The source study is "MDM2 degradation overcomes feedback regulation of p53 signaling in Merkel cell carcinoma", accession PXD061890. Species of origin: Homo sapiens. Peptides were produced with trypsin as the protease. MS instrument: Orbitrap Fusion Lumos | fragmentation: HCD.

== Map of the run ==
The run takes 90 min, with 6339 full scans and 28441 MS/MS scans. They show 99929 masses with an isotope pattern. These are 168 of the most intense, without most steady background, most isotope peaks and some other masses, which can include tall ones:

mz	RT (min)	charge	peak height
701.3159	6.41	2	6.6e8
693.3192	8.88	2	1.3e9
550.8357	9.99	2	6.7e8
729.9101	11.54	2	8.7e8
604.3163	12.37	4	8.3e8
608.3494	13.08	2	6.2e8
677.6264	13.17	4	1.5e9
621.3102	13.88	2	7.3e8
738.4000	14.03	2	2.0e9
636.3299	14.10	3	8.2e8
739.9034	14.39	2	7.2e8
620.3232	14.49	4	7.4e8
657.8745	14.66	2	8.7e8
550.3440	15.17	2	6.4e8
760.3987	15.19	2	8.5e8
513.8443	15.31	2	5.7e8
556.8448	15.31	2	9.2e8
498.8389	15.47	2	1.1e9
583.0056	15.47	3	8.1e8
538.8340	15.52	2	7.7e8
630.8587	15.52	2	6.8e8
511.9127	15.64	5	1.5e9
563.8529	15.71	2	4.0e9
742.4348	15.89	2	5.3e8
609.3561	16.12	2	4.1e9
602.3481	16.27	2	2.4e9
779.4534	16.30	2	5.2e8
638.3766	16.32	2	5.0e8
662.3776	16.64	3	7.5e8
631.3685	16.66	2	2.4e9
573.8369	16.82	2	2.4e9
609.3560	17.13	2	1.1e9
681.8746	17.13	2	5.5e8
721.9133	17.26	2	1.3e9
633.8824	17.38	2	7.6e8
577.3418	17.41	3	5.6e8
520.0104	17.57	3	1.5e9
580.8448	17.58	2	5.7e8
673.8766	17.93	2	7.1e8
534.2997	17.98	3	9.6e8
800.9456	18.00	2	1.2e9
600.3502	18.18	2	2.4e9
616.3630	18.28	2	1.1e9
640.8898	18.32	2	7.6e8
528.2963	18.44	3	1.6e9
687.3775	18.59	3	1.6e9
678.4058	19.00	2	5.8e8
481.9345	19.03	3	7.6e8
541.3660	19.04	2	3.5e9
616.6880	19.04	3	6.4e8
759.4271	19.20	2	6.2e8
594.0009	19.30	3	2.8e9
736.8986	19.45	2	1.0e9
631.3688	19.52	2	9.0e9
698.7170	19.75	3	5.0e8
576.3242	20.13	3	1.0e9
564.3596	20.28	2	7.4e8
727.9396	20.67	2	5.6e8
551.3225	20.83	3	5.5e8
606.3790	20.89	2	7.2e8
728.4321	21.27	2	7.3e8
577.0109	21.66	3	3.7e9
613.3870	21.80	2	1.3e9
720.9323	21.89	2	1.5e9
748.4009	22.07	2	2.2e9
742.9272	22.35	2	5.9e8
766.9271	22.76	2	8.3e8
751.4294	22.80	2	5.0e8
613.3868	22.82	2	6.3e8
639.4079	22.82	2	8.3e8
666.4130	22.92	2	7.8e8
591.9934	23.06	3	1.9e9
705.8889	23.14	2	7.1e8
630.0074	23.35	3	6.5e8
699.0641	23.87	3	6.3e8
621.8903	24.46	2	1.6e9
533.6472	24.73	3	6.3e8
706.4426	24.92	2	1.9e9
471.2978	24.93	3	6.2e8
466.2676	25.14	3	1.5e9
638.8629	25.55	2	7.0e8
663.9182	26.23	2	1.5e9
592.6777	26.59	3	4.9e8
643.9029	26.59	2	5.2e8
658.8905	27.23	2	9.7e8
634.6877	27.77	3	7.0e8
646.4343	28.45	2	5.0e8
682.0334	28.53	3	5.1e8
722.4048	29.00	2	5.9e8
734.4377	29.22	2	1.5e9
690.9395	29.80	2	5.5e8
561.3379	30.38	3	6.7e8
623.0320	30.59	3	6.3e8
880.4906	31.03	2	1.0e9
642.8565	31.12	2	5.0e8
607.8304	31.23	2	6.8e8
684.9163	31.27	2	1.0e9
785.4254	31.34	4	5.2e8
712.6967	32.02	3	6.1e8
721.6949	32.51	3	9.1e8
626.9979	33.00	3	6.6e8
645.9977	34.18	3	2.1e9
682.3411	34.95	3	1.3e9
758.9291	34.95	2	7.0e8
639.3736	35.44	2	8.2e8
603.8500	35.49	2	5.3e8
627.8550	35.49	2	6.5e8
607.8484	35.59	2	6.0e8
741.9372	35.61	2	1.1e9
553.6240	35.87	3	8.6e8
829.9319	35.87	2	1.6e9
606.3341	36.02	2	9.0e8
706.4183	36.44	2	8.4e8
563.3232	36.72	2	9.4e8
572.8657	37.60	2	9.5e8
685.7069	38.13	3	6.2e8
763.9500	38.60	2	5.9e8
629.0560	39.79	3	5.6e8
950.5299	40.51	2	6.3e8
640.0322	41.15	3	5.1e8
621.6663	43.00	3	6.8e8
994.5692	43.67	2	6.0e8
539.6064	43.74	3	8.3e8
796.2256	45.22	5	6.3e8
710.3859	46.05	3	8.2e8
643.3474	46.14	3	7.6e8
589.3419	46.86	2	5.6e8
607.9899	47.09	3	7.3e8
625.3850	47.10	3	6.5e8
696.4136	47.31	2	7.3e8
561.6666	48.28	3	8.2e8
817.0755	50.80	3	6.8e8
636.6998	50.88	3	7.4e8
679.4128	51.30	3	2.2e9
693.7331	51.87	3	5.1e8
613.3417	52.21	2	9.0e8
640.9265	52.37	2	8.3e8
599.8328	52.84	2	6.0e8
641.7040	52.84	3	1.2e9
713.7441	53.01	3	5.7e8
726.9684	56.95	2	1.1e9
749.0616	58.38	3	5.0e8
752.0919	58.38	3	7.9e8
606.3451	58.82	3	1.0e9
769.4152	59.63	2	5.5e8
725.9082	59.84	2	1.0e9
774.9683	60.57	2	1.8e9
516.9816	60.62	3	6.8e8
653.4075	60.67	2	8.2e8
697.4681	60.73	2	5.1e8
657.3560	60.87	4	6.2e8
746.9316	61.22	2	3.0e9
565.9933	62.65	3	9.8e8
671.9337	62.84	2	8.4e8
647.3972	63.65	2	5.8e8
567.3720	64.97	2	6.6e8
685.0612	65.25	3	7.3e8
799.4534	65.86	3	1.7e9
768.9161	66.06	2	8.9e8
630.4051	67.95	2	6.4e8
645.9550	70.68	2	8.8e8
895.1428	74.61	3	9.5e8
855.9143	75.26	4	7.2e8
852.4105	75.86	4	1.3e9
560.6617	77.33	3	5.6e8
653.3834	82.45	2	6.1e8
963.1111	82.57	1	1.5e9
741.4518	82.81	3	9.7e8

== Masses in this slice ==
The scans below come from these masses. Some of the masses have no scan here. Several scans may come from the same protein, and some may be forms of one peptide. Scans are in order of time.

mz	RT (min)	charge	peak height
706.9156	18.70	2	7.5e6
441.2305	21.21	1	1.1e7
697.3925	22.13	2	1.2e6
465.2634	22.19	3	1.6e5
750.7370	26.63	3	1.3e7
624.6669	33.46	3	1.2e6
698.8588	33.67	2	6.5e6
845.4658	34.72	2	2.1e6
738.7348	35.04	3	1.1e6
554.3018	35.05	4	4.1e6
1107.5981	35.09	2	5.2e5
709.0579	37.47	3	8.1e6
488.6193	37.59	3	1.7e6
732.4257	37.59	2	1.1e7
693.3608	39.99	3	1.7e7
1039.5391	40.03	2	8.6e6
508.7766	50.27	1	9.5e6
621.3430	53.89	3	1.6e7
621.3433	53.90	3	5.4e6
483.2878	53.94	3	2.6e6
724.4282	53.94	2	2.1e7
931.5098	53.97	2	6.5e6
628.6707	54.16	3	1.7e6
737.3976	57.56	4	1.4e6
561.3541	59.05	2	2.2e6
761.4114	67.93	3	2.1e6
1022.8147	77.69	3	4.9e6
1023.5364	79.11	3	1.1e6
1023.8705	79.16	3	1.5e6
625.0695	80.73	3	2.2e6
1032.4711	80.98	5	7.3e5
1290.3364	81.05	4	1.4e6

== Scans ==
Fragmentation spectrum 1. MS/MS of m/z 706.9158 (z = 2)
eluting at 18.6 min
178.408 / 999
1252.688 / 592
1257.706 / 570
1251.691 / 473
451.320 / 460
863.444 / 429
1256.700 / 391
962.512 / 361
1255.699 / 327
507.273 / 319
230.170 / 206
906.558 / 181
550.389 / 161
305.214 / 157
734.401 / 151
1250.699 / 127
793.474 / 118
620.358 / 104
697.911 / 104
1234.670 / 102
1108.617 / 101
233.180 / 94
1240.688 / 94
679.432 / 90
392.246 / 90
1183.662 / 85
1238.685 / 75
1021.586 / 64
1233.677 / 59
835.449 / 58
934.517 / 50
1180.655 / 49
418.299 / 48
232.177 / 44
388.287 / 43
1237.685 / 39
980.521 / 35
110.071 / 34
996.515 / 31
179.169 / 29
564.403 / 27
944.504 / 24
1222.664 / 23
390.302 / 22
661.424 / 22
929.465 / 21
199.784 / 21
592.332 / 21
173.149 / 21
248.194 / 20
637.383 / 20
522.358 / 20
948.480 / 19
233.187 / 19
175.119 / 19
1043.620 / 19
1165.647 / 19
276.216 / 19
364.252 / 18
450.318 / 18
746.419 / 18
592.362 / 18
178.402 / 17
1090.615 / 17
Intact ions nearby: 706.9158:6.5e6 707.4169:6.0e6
Ions assigned:
305.214: tag ion
364.252: a1
392.246: b1
451.320: y1
507.273: b2
550.389: y2
592.362: a3
620.358: b3
661.424: y3-H2O
679.432: y3
697.911: prec-H2O++
734.401: b4
793.474: y4
835.449: a5
863.444: b5
906.558: y5
934.517: a6
944.504: b6-H2O
962.512: b6
1021.586: y6
Peptide: [TMTpro]-SDLNEVK[TMTpro], 0.99
From: NGFI-A-binding protein 1 (NAB1, Q13506)

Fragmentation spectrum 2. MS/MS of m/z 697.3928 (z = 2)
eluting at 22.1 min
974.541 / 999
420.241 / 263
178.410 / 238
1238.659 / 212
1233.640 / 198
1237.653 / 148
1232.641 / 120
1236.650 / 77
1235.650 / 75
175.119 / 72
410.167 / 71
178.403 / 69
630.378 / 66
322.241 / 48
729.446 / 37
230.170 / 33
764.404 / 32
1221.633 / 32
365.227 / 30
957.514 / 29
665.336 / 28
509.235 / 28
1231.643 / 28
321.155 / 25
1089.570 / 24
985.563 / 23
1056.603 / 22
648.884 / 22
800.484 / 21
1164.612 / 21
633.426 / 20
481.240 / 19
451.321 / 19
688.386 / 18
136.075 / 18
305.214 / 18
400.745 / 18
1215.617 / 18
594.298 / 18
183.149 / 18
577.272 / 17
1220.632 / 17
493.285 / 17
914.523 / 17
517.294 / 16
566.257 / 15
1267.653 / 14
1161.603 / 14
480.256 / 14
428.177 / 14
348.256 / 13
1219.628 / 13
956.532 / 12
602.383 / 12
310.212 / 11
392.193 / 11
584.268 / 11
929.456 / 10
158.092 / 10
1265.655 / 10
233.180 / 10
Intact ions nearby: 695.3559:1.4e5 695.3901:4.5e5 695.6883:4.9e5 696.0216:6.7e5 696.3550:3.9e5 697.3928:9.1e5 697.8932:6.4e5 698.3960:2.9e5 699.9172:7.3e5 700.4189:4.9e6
Ions assigned:
136.075: imm(Y)
158.092: y1-NH3
175.119: y1
305.214: tag ion
310.212: internal PIV
321.155: y2-NH3
392.193: y3-NH3
420.241: b1
480.256: y4
517.294: b2
577.272: y5-NH3
594.298: y5
602.383: a3
630.378: b3
665.336: y6
688.386: prec-H2O++
729.446: b4
764.404: y7
800.484: b5
914.523: b6
957.514: y9-NH3
974.541: y9
985.563: b7
1056.603: b8
Peptide: [TMTpro]-DPIVANAAYR, 0.99
From: Focadhesin (FOCAD, Q5VW36)

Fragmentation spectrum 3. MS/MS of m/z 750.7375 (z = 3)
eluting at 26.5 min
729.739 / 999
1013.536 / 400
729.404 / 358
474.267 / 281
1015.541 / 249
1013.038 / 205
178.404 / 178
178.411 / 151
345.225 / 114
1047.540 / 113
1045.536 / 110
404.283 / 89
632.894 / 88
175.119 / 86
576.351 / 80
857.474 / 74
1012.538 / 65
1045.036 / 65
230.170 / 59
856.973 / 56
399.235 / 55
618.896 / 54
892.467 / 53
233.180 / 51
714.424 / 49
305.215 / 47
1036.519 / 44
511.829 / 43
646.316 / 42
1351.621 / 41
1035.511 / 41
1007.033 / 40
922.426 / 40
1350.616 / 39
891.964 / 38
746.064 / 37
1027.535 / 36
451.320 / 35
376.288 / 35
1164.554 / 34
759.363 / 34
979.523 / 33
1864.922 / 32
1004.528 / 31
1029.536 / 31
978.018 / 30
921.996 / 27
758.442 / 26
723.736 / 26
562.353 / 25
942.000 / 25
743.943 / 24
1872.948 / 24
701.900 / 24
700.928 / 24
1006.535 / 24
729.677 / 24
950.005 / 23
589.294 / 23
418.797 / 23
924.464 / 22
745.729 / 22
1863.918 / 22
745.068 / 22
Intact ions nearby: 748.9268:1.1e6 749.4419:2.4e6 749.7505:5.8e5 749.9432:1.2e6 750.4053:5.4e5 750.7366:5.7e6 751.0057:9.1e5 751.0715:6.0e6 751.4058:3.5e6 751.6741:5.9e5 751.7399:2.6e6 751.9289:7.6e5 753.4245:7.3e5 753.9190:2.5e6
Ions assigned:
175.119: y1
305.215: tag ion
345.225: y3
376.288: a1
404.283: b1
418.797: b2++
474.267: y4
511.829: b4++
576.351: b5++
589.294: y5
632.894: b6++
714.424: b7++
729.404: prec-CH4SO+++
745.068: prec-NH3+++
759.363: y7-CH4SO
922.426: y8-CH4SO
1029.536: b13-H2O++
1035.511: y9-CH4SO
1036.519: y9-CH4SO iso1
1164.554: y10-CH4SO
1350.616: y12-CH4SO
1351.621: y12-CH4SO iso1
Peptide: [TMTpro]-VK[TMTpro]GEEIYSM[Oxidation]DEGIR, 0.99
From: Importin-9 (IPO9, Q96P70)

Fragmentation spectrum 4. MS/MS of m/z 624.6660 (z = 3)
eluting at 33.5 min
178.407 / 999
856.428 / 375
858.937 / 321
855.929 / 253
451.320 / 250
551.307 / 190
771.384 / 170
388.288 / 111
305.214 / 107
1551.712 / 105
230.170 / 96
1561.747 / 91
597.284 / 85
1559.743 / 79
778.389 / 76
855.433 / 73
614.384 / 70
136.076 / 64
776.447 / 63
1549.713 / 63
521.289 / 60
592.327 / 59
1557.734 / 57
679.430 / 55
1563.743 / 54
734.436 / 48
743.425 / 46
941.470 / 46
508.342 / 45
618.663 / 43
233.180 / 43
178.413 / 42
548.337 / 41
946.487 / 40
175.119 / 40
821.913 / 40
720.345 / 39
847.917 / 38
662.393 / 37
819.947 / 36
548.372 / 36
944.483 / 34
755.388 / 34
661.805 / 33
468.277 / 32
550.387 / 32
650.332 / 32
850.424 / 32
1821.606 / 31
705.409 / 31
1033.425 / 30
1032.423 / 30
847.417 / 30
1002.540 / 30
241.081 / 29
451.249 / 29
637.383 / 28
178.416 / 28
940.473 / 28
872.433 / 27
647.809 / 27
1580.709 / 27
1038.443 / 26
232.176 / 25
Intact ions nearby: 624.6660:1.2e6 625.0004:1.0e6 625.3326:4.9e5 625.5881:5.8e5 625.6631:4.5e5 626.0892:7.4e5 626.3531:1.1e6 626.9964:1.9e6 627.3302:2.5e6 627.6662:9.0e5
Ions assigned:
136.076: imm(Y)
305.214: tag ion
451.320: y1
468.277: b1
550.387: y2
551.307: y7++
618.663: prec-H2O+++
679.430: y3
771.384: b4
1002.540: y6
Peptide: [TMTpro]-YSTDVSVDEVK[TMTpro] with a sodium ion in place of a proton (+21.982 Da); the site is not settled, 0.90
From: Glutamate dehydrogenase 1, mitochondrial (GLUD1, P00367) (or a close relative)

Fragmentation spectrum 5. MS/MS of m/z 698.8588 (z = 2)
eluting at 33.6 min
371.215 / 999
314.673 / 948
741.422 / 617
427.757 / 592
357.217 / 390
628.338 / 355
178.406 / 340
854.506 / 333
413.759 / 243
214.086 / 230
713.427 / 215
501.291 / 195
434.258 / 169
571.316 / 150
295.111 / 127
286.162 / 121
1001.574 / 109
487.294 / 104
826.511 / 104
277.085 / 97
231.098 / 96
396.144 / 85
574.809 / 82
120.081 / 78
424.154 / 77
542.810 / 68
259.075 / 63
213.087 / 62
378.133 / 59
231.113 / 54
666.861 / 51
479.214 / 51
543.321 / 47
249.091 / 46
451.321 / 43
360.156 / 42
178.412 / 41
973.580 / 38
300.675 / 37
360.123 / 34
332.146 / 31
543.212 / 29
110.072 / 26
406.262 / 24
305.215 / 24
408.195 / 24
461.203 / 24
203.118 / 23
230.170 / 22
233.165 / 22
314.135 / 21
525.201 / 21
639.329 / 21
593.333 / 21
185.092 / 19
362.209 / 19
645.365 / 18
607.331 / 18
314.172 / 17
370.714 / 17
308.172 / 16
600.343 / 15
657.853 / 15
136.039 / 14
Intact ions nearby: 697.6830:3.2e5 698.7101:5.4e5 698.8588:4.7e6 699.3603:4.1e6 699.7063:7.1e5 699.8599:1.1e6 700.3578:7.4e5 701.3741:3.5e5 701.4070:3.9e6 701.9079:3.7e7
Ions assigned:
110.072: imm(H)
120.081: imm(F)
231.098: y2-H2O
249.091: internal M[Oxidation]E-CO
259.075: internal M[Oxidation]E-H2O
277.085: internal M[Oxidation]E
295.111: internal FM[Oxidation]
305.215: tag ion
308.172: internal HGL
332.146: y3-CH4SO
362.209: b4-H2O++
371.215: b4++
378.133: y3-H2O
396.144: y3
406.262: a1
408.195: internal IFM[Oxidation]
424.154: internal FM[Oxidation]E
427.757: b5++
434.258: b1
479.214: y4-CH4SO
501.291: b6++
525.201: y4-H2O
543.212: y4
543.321: a2
571.316: b2
574.809: b7++
600.343: a3
628.338: b3
639.329: b8++
666.861: prec-CH4SO++
713.427: a4
741.422: b4
826.511: a5
854.506: b5
973.580: a6
1001.574: b6
Peptide: [TMTpro]-EHGLIFM[Oxidation]ET, 0.99
From: Ras-related protein Rab-2A (RAB2A, P61019) (or a close relative)

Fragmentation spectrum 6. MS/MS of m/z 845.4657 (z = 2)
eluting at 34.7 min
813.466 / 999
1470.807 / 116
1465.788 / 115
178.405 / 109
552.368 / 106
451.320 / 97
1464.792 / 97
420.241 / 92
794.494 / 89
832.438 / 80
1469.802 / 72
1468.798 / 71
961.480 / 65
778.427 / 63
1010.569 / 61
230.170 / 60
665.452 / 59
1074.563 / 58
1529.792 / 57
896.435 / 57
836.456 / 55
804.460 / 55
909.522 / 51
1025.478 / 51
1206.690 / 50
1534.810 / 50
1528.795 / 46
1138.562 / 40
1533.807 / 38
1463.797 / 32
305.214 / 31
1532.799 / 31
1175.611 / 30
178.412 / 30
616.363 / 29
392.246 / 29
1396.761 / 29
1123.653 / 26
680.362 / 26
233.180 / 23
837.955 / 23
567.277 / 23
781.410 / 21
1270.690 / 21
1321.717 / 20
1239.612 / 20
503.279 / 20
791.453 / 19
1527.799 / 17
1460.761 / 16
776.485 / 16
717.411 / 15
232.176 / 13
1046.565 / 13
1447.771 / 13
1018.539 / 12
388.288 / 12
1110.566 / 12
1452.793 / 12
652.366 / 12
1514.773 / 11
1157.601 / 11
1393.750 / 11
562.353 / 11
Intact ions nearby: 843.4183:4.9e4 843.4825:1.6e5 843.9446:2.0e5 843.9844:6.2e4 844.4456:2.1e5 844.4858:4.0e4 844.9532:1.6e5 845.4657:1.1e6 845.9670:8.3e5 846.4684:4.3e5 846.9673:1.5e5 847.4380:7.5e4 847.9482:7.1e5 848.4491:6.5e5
Ions assigned:
305.214: tag ion
392.246: a1
420.241: b1
451.320: y1
503.279: b2-CH4SO
552.368: y2
567.277: b2
616.363: b3-CH4SO
652.366: a3
665.452: y3
680.362: b3
717.411: b4-CH4SO
776.485: y4-H2O
781.410: b4
794.494: y4
813.466: prec-CH4SO++
832.438: b5-CH4SO
836.456: prec-H2O++
896.435: b5
909.522: y5
961.480: b6-CH4SO
1010.569: y6
1025.478: b6
1074.563: b7-CH4SO
1110.566: a7
1123.653: y7
1138.562: b7
1175.611: b8-CH4SO
1206.690: y8-CH4SO
1239.612: b8
1270.690: y8
Peptide: [TMTpro]-DM[Oxidation]LTDEITK[TMTpro], 0.99
From: Focadhesin (FOCAD, Q5VW36)

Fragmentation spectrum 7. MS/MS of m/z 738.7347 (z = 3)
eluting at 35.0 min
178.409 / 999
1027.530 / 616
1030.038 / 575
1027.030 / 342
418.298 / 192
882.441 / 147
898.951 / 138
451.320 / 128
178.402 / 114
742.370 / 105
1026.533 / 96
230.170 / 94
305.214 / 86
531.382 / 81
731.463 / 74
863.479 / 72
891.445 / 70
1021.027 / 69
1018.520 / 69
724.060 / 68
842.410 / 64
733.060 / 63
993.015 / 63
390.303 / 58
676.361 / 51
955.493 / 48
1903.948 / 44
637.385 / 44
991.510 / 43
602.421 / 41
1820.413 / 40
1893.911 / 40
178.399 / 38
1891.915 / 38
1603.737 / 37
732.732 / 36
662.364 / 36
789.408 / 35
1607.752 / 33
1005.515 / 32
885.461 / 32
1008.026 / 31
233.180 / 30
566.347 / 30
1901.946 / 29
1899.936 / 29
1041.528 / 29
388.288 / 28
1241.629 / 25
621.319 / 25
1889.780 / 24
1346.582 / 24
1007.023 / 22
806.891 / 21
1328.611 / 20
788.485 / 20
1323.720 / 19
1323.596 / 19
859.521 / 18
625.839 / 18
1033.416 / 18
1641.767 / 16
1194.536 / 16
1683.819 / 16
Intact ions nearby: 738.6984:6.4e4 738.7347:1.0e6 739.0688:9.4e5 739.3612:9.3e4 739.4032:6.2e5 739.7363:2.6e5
Ions assigned:
305.214: tag ion
390.303: a1
418.298: b1
451.320: y1
531.382: b2
566.347: y2
602.421: b3
621.319: y9++
637.385: y3
731.463: b4
732.732: prec-H2O+++
733.060: prec-NH3+++
742.370: y12++
788.485: b5
806.891: y13++
842.410: y14++
859.521: b6
885.461: y5
898.951: y15++
1241.629: y9
1683.819: y14
Peptide: [TMTpro]-IIAEGANGPTTPEADK[TMTpro] with a sodium ion in place of a proton (+21.982 Da) (unlocalised), 0.90
From: Glutamate dehydrogenase 1, mitochondrial (GLUD1, P00367) (or a close relative)

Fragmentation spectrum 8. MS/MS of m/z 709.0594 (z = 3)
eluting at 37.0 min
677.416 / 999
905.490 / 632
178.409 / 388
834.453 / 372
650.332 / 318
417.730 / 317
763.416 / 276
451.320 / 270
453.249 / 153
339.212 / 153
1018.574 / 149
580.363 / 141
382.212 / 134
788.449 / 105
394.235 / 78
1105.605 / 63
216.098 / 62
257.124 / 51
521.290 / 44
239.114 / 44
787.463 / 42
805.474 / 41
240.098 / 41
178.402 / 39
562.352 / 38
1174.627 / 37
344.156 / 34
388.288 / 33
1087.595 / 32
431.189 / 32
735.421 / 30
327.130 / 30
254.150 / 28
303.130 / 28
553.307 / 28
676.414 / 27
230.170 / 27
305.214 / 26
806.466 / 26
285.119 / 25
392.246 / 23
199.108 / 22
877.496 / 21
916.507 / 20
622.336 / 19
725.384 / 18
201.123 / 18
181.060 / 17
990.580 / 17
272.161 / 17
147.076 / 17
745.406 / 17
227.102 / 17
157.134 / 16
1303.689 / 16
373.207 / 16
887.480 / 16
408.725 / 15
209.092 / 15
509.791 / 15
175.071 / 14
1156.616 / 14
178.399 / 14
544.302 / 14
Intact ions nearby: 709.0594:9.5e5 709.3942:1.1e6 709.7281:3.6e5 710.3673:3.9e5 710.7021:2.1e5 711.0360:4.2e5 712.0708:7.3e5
Ions assigned:
147.076: internal SS-CO
175.071: internal SS
199.108: internal PE-CO
201.123: internal LS
209.092: internal PE-H2O
216.098: internal SQ
227.102: internal PE
254.150: internal ALS-H2O
257.124: internal QQ
272.161: internal ALS
285.119: internal SSQ-H2O
303.130: internal SSQ
305.214: tag ion
339.212: y3++
344.156: internal SQQ
392.246: b1
394.235: y4-H2O++
431.189: internal SSQQ
451.320: y1
521.290: b2
562.352: y2-H2O
580.363: y2
622.336: a3
650.332: b3
677.416: y3
735.421: a4
745.406: b4-H2O
763.416: b4
787.463: y4-H2O
788.449: y4-NH3
805.474: y4
834.453: b5
877.496: a6
887.480: b6-H2O
905.490: b6
916.507: y5-NH3
990.580: a7
1018.574: b7
1087.595: b8-H2O
1105.605: b8
1174.627: b9-H2O
Peptide: [TMTpro]-SEELAALSSQQPEK[TMTpro], 0.99
From: NGFI-A-binding protein 1 (NAB1, Q13506)

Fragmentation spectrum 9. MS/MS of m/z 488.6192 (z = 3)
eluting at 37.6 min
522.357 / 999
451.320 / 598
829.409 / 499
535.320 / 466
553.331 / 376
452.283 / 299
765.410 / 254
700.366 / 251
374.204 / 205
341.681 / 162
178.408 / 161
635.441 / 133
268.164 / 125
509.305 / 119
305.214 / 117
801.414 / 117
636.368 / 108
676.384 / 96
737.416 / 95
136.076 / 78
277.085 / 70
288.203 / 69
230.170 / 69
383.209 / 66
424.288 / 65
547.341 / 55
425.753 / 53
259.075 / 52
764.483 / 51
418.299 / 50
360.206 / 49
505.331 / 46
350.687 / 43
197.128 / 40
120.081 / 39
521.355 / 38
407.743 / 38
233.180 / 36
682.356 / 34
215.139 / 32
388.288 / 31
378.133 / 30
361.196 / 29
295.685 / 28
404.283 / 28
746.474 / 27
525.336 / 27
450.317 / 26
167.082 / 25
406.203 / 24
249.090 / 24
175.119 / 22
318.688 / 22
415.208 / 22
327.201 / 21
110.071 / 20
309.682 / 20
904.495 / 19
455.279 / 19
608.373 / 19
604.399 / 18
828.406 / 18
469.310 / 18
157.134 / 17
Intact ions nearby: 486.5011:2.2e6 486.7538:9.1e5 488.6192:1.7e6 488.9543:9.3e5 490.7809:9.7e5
Ions assigned:
120.081: imm(F)
249.090: internal TM[Oxidation]
259.075: internal M[Oxidation]E-H2O
277.085: internal M[Oxidation]E
305.214: tag ion
378.133: internal TM[Oxidation]E
424.288: a1
451.320: y1
452.283: b1
505.331: y2-NH3
522.357: y2
525.336: a2
535.320: b2-H2O
553.331: b2
635.441: y3
636.368: b3-CH4SO
682.356: b3-H2O
700.366: b3
746.474: y4-H2O
764.483: y4
765.410: b4-CH4SO
801.414: a4
829.409: b4
Peptide: [TMTpro]-FTM[Oxidation]ELAK[TMTpro], 0.99
From: Glutamate dehydrogenase 1, mitochondrial (GLUD1, P00367) (or a close relative)

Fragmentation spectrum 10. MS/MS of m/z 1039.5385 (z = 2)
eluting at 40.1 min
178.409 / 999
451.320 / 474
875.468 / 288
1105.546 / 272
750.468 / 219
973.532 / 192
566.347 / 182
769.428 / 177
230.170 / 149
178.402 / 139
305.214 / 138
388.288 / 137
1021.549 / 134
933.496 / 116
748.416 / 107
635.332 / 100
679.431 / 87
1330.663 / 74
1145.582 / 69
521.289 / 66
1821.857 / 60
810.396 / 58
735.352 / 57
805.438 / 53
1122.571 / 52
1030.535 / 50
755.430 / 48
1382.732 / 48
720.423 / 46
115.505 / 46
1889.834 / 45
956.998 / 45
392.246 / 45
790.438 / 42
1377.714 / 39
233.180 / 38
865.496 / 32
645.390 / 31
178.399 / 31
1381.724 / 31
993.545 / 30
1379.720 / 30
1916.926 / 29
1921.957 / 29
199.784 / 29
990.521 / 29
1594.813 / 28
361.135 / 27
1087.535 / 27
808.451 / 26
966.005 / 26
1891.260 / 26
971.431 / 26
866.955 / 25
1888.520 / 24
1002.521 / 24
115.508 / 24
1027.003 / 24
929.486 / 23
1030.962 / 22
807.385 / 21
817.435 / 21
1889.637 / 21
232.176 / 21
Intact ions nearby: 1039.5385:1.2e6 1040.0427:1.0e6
Ions assigned:
305.214: tag ion
392.246: b1
521.289: b2
635.332: b3
645.390: internal DK[TMTpro]P
720.423: a4
748.416: b4
769.428: b9++
805.438: b5
808.451: internal K[TMTpro]PDY
866.955: b11-NH3++
875.468: b11++
933.496: b6
956.998: b12++
973.532: y5
990.521: b7
1030.535: prec-H2O++
1087.535: b8-H2O
1105.546: b8
1145.582: y7
1330.663: y9
Peptide: [TMTpro]-SENLGQGDK[TMTpro]PDYF, 0.99
From: Replication protein A 70 kDa DNA-binding subunit (RPA1, P27694)

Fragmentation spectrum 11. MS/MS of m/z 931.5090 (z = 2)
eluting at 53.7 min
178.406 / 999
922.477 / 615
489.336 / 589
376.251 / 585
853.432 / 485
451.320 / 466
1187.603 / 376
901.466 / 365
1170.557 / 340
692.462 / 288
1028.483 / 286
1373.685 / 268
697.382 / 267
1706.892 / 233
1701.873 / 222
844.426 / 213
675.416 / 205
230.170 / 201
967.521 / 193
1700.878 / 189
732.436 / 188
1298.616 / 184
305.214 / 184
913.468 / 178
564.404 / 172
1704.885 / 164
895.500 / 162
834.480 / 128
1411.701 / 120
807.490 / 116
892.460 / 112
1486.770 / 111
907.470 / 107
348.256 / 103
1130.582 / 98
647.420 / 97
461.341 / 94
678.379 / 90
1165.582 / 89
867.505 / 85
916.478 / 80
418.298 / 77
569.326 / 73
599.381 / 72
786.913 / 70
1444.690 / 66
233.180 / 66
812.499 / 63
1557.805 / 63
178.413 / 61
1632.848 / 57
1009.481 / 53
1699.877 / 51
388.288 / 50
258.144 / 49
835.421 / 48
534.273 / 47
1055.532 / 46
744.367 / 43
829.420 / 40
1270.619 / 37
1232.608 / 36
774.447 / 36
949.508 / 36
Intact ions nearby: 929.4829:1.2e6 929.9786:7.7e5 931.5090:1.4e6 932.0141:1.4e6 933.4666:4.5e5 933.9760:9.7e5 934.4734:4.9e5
Ions assigned:
305.214: tag ion
348.256: a1
376.251: b1
451.320: y1
461.341: a2
489.336: b2
564.404: y2
647.420: a3
675.416: b3
692.462: y3
732.436: b4
807.490: y4
867.505: a5
895.500: b5
949.508: y5-H2O
967.521: y5
1055.532: b6
1130.582: y6
1170.557: b7
1187.603: y7
1270.619: a8
1298.616: b8
1373.685: y8
1411.701: b9
1486.770: y9
Peptide: [TMTpro]-AIWGYC[Carbamidomethyl]DQLK[TMTpro], 0.99
From: Importin-9 (IPO9, Q96P70)

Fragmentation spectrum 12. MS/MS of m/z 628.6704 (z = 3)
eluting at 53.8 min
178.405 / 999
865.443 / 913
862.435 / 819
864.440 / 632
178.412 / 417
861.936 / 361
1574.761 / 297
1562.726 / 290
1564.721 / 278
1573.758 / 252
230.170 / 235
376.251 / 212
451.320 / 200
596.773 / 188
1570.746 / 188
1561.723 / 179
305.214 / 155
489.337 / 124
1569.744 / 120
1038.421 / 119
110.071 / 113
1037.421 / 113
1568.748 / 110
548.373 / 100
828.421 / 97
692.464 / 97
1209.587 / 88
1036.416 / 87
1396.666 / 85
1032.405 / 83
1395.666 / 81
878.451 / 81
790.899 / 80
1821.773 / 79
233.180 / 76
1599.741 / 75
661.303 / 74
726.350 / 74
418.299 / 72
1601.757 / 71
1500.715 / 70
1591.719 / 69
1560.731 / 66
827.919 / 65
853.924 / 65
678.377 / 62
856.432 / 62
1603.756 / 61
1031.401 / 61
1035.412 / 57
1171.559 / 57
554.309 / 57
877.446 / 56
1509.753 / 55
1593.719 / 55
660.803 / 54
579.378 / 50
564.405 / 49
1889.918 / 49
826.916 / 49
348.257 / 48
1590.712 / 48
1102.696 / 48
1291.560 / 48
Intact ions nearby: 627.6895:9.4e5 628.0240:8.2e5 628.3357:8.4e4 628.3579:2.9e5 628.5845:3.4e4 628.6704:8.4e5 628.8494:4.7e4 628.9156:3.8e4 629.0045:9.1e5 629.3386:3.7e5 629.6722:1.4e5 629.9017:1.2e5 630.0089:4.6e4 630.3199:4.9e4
Ions assigned:
305.214: tag ion
348.257: a1
376.251: b1
451.320: y1
489.337: b2
564.405: y2
692.464: y3
1209.587: y7
1395.666: y8
1396.666: y8 iso1
Peptide: [TMTpro]-AIWGYC[Carbamidomethyl]DQLK[TMTpro], carrying a sodium ion in place of a proton (+21.982 Da) at an undetermined site, 0.40; else something unlisted, 0.60
From: Importin-9 (IPO9, Q96P70), if the peptide is right

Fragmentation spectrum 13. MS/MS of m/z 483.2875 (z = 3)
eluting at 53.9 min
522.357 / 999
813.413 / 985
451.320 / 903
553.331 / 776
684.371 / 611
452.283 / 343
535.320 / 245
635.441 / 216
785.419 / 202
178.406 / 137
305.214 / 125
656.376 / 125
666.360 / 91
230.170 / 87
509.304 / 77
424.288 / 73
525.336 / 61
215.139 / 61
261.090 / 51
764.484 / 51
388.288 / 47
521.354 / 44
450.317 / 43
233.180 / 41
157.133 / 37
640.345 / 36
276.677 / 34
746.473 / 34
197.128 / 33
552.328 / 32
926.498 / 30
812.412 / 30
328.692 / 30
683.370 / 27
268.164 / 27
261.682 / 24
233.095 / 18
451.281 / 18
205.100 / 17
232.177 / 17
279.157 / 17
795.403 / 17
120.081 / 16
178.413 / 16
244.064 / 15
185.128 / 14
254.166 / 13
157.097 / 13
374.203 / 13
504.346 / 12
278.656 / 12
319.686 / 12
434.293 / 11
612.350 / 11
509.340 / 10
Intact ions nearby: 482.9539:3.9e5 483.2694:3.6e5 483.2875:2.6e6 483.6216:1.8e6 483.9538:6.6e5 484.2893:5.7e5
Relative to scan 9, this peptide measures about 16.00 Da lighter. The peaks in common include that scan's b1, b2, y1, y2, y3 and y4. Moved by the same mass: scan 9's b3 to 684.371, b4 to 813.413.
Ions assigned:
120.081: imm(F)
157.133: internal LA-CO
185.128: internal LA
205.100: internal TM-CO
233.095: internal TM
261.090: internal ME
261.682: y2++
305.214: tag ion
424.288: a1
434.293: y1-NH3
451.320: y1
452.283: b1
504.346: y2-H2O
522.357: y2
525.336: a2
535.320: b2-H2O
553.331: b2
635.441: y3
656.376: a3
666.360: b3-H2O
684.371: b3
746.473: y4-H2O
764.484: y4
785.419: a4
795.403: b4-H2O
813.413: b4
926.498: b5
Peptide: [TMTpro]-FTMELAK[TMTpro], 0.99
From: Glutamate dehydrogenase 1, mitochondrial (GLUD1, P00367) (or a close relative)

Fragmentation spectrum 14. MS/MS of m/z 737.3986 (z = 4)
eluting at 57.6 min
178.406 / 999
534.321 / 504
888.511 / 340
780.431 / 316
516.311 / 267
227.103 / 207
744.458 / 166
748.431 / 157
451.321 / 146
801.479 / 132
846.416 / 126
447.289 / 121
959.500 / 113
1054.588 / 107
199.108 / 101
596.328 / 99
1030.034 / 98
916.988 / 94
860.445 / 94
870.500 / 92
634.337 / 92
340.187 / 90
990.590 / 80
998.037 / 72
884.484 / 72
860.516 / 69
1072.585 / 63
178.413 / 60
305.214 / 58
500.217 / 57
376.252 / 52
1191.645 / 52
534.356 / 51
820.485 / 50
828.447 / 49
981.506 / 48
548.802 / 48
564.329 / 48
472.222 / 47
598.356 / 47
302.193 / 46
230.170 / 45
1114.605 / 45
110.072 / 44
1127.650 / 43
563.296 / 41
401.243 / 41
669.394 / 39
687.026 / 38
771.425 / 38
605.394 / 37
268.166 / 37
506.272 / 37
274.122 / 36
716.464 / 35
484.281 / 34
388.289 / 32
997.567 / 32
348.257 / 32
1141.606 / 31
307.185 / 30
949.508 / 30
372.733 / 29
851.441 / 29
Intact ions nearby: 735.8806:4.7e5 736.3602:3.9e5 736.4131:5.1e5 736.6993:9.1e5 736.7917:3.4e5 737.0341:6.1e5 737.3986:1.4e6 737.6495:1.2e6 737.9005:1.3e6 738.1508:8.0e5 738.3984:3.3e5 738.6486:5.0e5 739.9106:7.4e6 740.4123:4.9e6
Ions assigned:
110.072: imm(H)
199.108: internal PE-CO
227.103: internal PE
268.166: internal PLG
274.122: internal LC[Carbamidomethyl]
305.214: tag ion
340.187: internal PEL
348.257: a1
376.252: b1
447.289: b2
451.321: y1
500.217: internal PELC[Carbamidomethyl]
506.272: internal PSALH
516.311: b3-H2O
534.321: b3
534.356: y2-CH4SO
563.296: internal PSALHG
564.329: y8-CH4SO++
596.328: y8++
598.356: y2
605.394: y3-CH4SO
669.394: y3
687.026: y16+++
716.464: a5
744.458: b5
748.431: y12-CH4SO++
771.425: y12-H2O++
780.431: y12++
801.479: b6
820.485: y5-CH4SO
828.447: y13-CH4SO++
851.441: y13-H2O++
860.445: y13++
860.516: a7
870.500: b7-H2O
884.484: y5
888.511: b7
916.988: y14++
949.508: y15-CH4SO++
981.506: y15++
990.590: y7-CH4SO
997.567: y6
998.037: y16-CH4SO++
1030.034: y16++
1054.588: y7
1114.605: b9
1127.650: y8-CH4SO
1191.645: y8
Peptide: [TMTpro]-AASPLGSPELC[Carbamidomethyl]PSALHGLSQAM[Oxidation]K[TMTpro], 0.99
From: Focadhesin (FOCAD, Q5VW36)

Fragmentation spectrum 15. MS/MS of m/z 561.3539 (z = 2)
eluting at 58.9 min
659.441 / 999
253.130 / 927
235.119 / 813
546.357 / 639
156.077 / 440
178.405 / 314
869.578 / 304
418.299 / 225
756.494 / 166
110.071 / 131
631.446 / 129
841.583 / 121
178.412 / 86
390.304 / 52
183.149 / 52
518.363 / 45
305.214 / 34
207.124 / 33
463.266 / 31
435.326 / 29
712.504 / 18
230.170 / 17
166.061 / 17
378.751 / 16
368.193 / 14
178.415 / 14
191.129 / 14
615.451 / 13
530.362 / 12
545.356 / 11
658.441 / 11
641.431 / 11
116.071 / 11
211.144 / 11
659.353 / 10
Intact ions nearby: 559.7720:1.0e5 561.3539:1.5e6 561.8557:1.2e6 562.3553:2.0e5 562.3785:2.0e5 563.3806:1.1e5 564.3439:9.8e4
Ions assigned:
110.071: imm(H)
156.077: y1
183.149: internal IP-CO
211.144: internal IP
235.119: y2-H2O
253.130: y2
305.214: tag ion
390.304: a1
418.299: b1
463.266: y4
518.363: a2
546.357: b2
631.446: a3
641.431: b3-H2O
659.441: b3
756.494: b4
841.583: a5
869.578: b5
Peptide: [TMTpro]-LQIPIPH, 0.99
From: Mediator of RNA polymerase II transcription subunit 23 (MED23, Q9ULK4)

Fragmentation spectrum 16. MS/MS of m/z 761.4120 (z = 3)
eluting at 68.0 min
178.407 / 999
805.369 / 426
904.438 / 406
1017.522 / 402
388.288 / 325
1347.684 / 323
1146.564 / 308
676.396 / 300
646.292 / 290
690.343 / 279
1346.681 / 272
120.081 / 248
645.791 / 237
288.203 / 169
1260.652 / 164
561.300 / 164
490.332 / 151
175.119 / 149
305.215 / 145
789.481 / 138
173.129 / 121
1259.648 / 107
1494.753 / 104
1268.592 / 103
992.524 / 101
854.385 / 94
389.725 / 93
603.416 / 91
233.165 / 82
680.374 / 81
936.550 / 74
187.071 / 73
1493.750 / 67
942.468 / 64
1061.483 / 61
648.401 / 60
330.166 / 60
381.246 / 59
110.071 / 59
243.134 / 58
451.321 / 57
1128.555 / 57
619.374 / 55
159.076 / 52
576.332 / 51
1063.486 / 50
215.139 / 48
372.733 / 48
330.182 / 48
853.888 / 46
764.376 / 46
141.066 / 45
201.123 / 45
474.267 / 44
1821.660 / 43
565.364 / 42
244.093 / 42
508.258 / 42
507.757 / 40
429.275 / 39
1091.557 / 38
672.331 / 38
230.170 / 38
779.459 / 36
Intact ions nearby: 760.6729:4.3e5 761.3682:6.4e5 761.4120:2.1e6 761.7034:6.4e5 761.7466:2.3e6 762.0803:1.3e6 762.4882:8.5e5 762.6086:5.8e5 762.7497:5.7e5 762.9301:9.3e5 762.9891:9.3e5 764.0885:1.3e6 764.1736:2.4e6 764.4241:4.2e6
Ions assigned:
120.081: imm(F)
159.076: a2
173.129: internal SL-CO
175.119: y1
187.071: b2
201.123: internal SL
215.139: internal LE-CO
243.134: internal LE
244.093: b3
288.203: y2
305.215: tag ion
330.166: internal SLE
474.267: y4
490.332: internal GK[TMTpro]
561.300: y5
603.416: internal GK[TMTpro]L
619.374: internal EGK[TMTpro]
648.401: a4
672.331: y6-H2O
676.396: b4
690.343: y6
789.481: b5
805.369: y7
904.438: y8
936.550: b6
1017.522: y9
1128.555: y10-H2O
1146.564: y10
1259.648: y11
1260.652: y11 iso1
1346.681: y12
1347.684: y12 iso1
1493.750: y13
1494.753: y13 iso1
Peptide: GEGK[TMTpro]LFSLELVDESGEIR, 0.99
From: Replication protein A 70 kDa DNA-binding subunit (RPA1, P27694)

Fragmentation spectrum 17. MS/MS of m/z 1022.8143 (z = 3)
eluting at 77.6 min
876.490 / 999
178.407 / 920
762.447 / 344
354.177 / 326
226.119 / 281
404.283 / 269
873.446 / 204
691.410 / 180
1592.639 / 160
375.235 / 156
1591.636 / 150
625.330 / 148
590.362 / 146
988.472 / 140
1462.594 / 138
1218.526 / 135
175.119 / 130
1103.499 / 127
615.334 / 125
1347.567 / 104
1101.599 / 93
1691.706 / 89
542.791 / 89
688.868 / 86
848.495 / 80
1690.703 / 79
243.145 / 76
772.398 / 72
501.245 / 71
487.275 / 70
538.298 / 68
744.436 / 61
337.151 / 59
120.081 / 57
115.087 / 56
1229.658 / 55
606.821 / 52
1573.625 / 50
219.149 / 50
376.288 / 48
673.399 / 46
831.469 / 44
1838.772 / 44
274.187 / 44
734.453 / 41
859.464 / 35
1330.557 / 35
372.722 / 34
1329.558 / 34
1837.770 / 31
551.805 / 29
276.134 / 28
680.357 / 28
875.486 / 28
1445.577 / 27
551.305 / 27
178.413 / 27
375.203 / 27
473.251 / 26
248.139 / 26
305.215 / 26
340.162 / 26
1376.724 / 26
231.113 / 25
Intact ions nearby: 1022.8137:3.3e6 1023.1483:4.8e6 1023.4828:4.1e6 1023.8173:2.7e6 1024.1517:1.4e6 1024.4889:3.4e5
Ions assigned:
120.081: imm(F)
175.119: y1
226.119: internal PQ
248.139: internal QF-CO
274.187: y2
276.134: internal QF
305.215: tag ion
340.162: internal NPQ
354.177: internal PQQ
375.203: internal QFV
375.235: y3
376.288: a1
404.283: b1
501.245: internal PQQF
538.298: y4
590.362: b2
625.330: y5
673.399: b3-H2O
691.410: b3
734.453: a4
744.436: b4-H2O
762.447: b4
772.398: y6
848.495: a5
859.464: b5-NH3
873.446: y7
876.490: b5
988.472: y8
1101.599: b7
1103.499: y9
1218.526: y10
1229.658: b8
1329.558: y11-H2O
1330.557: y11-H2O iso1
1347.567: y11
1376.724: b9
1445.577: y12-NH3
1462.594: y12
1573.625: y13-H2O
1591.636: y13
1592.639: y13 iso1
1690.703: y14
1691.706: y14 iso1
1837.770: y15
1838.772: y15 iso1
Peptide: [TMTpro]-VWTANPQQFVEDEDDDTFSYTVR, 0.99
From: Importin-9 (IPO9, Q96P70)

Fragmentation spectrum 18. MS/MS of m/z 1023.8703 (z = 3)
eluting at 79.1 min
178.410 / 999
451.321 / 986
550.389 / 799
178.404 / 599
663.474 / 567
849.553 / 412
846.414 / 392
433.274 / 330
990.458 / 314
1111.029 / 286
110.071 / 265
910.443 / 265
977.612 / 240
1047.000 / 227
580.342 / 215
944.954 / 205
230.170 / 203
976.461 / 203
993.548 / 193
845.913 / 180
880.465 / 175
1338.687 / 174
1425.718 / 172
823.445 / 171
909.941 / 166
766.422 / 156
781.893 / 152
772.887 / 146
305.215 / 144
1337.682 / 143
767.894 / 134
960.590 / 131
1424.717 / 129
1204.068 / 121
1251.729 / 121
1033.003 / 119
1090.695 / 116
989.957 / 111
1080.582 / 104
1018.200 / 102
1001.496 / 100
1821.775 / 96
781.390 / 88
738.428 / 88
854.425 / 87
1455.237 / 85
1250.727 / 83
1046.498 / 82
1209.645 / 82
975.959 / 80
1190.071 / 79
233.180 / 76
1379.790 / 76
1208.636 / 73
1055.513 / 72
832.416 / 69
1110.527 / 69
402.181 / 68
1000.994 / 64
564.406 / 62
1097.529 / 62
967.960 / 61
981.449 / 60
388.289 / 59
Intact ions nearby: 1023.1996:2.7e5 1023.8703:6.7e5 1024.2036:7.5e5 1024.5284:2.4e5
Ions assigned:
110.071: imm(H)
305.215: tag ion
402.181: internal QC[Carbamidomethyl]I
433.274: b1
451.321: y1
550.389: y2
580.342: b2
663.474: y3
738.428: a3
766.422: b3
781.390: b11++
781.893: b11++ iso1
823.445: b4
845.913: b12++
846.414: b12++ iso1
849.553: y4
880.465: b5
909.941: b13++
910.443: b13++ iso1
960.590: y5-NH3
977.612: y5
981.449: b14-NH3++
989.957: b14++
990.458: b14++ iso1
993.548: b6
1046.498: b15++
1047.000: b15++ iso1
1080.582: b7
1090.695: y6
1110.527: b16++
1111.029: b16++ iso1
1208.636: b8
1209.645: b8 iso1
1250.727: y7
1251.729: y7 iso1
1337.682: b9
1338.687: b9 iso1
1424.717: b10
1425.718: b10 iso1
Peptide: [TMTpro]-QFWGGLSQESHEQC[Carbamidomethyl]IQWIVK[TMTpro] at M+1, 0.99
From: Mediator of RNA polymerase II transcription subunit 23 (MED23, Q9ULK4)

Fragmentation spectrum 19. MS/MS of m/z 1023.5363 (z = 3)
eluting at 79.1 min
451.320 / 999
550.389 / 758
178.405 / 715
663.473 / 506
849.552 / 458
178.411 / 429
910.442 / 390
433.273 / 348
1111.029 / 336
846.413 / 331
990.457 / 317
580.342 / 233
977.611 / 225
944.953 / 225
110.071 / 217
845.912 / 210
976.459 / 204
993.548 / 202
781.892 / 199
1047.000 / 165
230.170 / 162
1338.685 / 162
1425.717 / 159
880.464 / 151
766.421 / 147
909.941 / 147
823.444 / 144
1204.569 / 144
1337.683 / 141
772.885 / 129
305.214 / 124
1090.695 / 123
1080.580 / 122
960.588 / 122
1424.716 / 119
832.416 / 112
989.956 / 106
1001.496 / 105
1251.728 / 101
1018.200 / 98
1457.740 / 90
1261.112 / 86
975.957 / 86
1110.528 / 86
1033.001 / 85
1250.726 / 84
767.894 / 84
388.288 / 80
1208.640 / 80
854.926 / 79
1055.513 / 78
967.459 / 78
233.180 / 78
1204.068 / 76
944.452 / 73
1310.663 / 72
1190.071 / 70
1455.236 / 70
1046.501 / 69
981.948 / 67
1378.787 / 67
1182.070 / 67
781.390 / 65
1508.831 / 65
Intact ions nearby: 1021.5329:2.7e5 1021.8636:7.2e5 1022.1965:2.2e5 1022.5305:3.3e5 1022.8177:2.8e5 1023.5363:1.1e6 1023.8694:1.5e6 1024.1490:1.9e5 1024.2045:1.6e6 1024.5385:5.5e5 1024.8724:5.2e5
Ions assigned:
110.071: imm(H)
305.214: tag ion
433.273: b1
451.320: y1
550.389: y2
580.342: b2
663.473: y3
766.421: b3
781.390: b11++
823.444: b4
845.912: b12++
846.413: b12++ iso1
849.552: y4
880.464: b5
909.941: b13++
960.588: y5-NH3
977.611: y5
989.956: b14++
993.548: b6
1046.501: b15++
1047.000: b15++ iso1
1080.580: b7
1090.695: y6
1110.528: b16++
1208.640: b8
1250.726: y7
1251.728: y7 iso1
1337.683: b9
1338.685: b9 iso1
1378.787: y8
1424.716: b10
1425.717: b10 iso1
Peptide: [TMTpro]-QFWGGLSQESHEQC[Carbamidomethyl]IQWIVK[TMTpro], 0.99
From: Mediator of RNA polymerase II transcription subunit 23 (MED23, Q9ULK4)

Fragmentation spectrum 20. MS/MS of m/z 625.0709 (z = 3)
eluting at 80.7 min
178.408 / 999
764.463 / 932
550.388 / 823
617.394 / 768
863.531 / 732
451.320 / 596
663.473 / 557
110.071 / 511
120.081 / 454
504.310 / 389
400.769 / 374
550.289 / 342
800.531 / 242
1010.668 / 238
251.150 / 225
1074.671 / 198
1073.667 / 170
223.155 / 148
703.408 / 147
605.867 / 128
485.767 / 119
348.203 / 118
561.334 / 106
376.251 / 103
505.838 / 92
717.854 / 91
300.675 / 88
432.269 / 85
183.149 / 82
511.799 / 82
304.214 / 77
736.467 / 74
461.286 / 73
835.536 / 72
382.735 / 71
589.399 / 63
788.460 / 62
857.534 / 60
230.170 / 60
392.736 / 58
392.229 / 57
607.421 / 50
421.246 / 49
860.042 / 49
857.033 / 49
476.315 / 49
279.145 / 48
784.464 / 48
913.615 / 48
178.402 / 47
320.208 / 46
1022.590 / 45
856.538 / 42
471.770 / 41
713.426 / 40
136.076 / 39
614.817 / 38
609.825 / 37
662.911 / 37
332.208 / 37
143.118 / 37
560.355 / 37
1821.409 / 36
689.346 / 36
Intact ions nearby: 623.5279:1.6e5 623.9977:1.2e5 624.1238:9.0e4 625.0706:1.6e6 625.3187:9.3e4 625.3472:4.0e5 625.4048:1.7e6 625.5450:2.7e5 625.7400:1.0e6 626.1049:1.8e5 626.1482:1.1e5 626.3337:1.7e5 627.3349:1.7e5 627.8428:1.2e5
Ions assigned:
110.071: imm(H)
120.081: imm(F)
223.155: internal IH-CO
251.150: internal IH
348.203: internal PIH
376.251: b1
400.769: y4++
451.320: y1
461.286: internal PIHL
476.315: a3
504.310: b3
505.838: y6++
550.388: y2
560.355: internal PIHLV
589.399: a4
605.867: b9++
617.394: b4
663.473: y3
736.467: a5
764.463: b5
800.531: y4
835.536: a6
863.531: b6
913.615: y5
1010.668: y6
1073.667: b8
1074.671: b8 iso1
Peptide: [TMTpro]-AGAIFVPIHLVK[TMTpro], 0.99
From: Uncharacterized protein C15orf39 (C15orf39, Q6ZRI6)

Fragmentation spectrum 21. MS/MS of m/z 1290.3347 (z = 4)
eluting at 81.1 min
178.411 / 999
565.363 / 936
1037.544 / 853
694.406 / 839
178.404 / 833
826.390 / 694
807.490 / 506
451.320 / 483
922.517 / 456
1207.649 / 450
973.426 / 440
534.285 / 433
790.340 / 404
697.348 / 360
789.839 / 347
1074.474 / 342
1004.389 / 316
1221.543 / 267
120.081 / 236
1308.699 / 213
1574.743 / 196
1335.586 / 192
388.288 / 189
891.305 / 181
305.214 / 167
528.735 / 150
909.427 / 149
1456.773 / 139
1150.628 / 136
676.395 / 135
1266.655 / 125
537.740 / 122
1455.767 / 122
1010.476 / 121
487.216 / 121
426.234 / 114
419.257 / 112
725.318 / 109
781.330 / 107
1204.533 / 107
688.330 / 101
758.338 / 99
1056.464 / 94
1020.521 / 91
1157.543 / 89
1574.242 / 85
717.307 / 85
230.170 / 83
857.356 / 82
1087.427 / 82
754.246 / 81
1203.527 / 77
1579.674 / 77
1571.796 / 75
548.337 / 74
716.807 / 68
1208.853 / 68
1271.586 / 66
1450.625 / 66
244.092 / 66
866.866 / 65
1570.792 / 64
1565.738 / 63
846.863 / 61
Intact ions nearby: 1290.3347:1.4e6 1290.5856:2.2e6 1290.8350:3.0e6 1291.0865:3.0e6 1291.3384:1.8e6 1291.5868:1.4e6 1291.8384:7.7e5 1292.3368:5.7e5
Ions assigned:
120.081: imm(F)
244.092: internal NE
305.214: tag ion
419.257: b1
426.234: internal PTVQ
451.320: y1
534.285: b2
548.337: y2-NH3
565.363: y2
676.395: y3-H2O
688.330: internal PTVQFD
694.406: y3
697.348: b3
754.246: internal PC[Carbamidomethyl]EDDH
807.490: y4
826.390: b4
909.427: b5-CH4SO
922.517: y5
973.426: b5
1010.476: b6-CH4SO
1020.521: y6-NH3
1037.544: y6
1056.464: b6-H2O
1074.474: b6
1150.628: y7
1157.543: b7-CH4SO
1203.527: b7-H2O
1204.533: b7-H2O iso1
1207.649: y8
1221.543: b7
1271.586: b8-CH4SO
1308.699: y9
1335.586: b8
1455.767: y10
1456.773: y10 iso1
1570.792: y11
1571.796: y11 iso1
Peptide: [TMTpro]-NDYEM[Oxidation]TFNNETSVM[Oxidation]PC[Carbamidomethyl]EDDHHLPTVQFDFTGIDDLENK[TMTpro], 0.99
From: Replication protein A 70 kDa DNA-binding subunit (RPA1, P27694)

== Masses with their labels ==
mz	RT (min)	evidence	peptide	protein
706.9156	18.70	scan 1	[TMTpro]-SDLNEVK[TMTpro]	NAB1
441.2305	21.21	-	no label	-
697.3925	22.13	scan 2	[TMTpro]-DPIVANAAYR	FOCAD
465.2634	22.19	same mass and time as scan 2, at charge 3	[TMTpro]-DPIVANAAYR	FOCAD
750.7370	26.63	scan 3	[TMTpro]-VK[TMTpro]GEEIYSM[Oxidation]DEGIR	IPO9
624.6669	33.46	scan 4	[TMTpro]-YSTDVSVDEVK[TMTpro] with a sodium ion in place of a proton (+21.982 Da) (unlocalised)	GLUD1 (or a close relative)
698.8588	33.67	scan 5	[TMTpro]-EHGLIFM[Oxidation]ET	RAB2A (or a close relative)
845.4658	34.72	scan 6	[TMTpro]-DM[Oxidation]LTDEITK[TMTpro]	FOCAD
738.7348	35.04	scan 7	[TMTpro]-IIAEGANGPTTPEADK[TMTpro] and a sodium ion in place of a proton (+21.982 Da), position not fixed by the fragments	GLUD1 (or a close relative)
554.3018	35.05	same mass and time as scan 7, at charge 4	[TMTpro]-IIAEGANGPTTPEADK[TMTpro] + a sodium ion in place of a proton (+21.982 Da) (site open)	GLUD1 (or a close relative)
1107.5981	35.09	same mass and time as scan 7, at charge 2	[TMTpro]-IIAEGANGPTTPEADK[TMTpro] with a sodium ion in place of a proton (+21.982 Da) (unlocalised)	GLUD1 (or a close relative)
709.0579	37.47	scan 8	[TMTpro]-SEELAALSSQQPEK[TMTpro]	NAB1
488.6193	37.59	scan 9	[TMTpro]-FTM[Oxidation]ELAK[TMTpro]	GLUD1 (or a close relative)
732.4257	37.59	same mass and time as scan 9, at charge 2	[TMTpro]-FTM[Oxidation]ELAK[TMTpro]	GLUD1 (or a close relative)
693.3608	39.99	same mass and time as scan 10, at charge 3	[TMTpro]-SENLGQGDK[TMTpro]PDYF	RPA1
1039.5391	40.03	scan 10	[TMTpro]-SENLGQGDK[TMTpro]PDYF	RPA1
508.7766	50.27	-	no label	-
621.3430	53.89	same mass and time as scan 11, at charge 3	[TMTpro]-AIWGYC[Carbamidomethyl]DQLK[TMTpro]	IPO9
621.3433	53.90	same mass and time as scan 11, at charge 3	[TMTpro]-AIWGYC[Carbamidomethyl]DQLK[TMTpro]	IPO9
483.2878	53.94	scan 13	[TMTpro]-FTMELAK[TMTpro]	GLUD1 (or a close relative)
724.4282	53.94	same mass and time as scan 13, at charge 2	[TMTpro]-FTMELAK[TMTpro]	GLUD1 (or a close relative)
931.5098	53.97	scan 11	[TMTpro]-AIWGYC[Carbamidomethyl]DQLK[TMTpro]	IPO9
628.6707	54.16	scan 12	[TMTpro]-AIWGYC[Carbamidomethyl]DQLK[TMTpro] plus a sodium ion in place of a proton (+21.982 Da), site not determined (only a guess)	IPO9, if the peptide is right
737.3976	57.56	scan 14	[TMTpro]-AASPLGSPELC[Carbamidomethyl]PSALHGLSQAM[Oxidation]K[TMTpro]	FOCAD
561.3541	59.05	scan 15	[TMTpro]-LQIPIPH	MED23
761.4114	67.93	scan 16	GEGK[TMTpro]LFSLELVDESGEIR	RPA1
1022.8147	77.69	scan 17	[TMTpro]-VWTANPQQFVEDEDDDTFSYTVR	IPO9
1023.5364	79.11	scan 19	[TMTpro]-QFWGGLSQESHEQC[Carbamidomethyl]IQWIVK[TMTpro]	MED23
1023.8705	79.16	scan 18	[TMTpro]-QFWGGLSQESHEQC[Carbamidomethyl]IQWIVK[TMTpro] at M+1	MED23
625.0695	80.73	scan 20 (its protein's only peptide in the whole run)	[TMTpro]-AGAIFVPIHLVK[TMTpro]	C15orf39 (rests on one peptide)
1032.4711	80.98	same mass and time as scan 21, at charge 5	[TMTpro]-NDYEM[Oxidation]TFNNETSVM[Oxidation]PC[Carbamidomethyl]EDDHHLPTVQFDFTGIDDLENK[TMTpro]	RPA1
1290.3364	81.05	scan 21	[TMTpro]-NDYEM[Oxidation]TFNNETSVM[Oxidation]PC[Carbamidomethyl]EDDHHLPTVQFDFTGIDDLENK[TMTpro]	RPA1

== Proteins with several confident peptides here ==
- Scans 1 and 8: 2 peptides of NGFI-A-binding protein 1 (NAB1, Q13506). These scans cover residues 213-219 and 356-369 of its 487 residues.
- Scans 2, 6 and 14: 3 peptides of Focadhesin (FOCAD, Q5VW36). These scans cover residues 703-712, 939-947 and 1496-1518 of its 1801 residues.
- Scans 3, 11 and 17: 3 peptides of Importin-9 (IPO9, Q96P70). These scans cover residues 377-399, 540-549 and 883-896 of its 1041 residues. Scan 12 may belong here too.
- Scans 4, 7, 9 and 13: 3 peptides of Glutamate dehydrogenase 1, mitochondrial (GLUD1, P00367). These scans cover residues 152-162, 205-211 and 400-415 of its 558 residues. Each could also come from a close relative.
- Scans 10, 16 and 21: 3 peptides of Replication protein A 70 kDa DNA-binding subunit (RPA1, P27694). These scans cover residues 217-234, 274-311 and 450-462 of its 616 residues.
- Scans 15, 18 and 19: 2 peptides of Mediator of RNA polymerase II transcription subunit 23 (MED23, Q9ULK4). These scans cover residues 46-65 and 443-449 of its 1368 residues.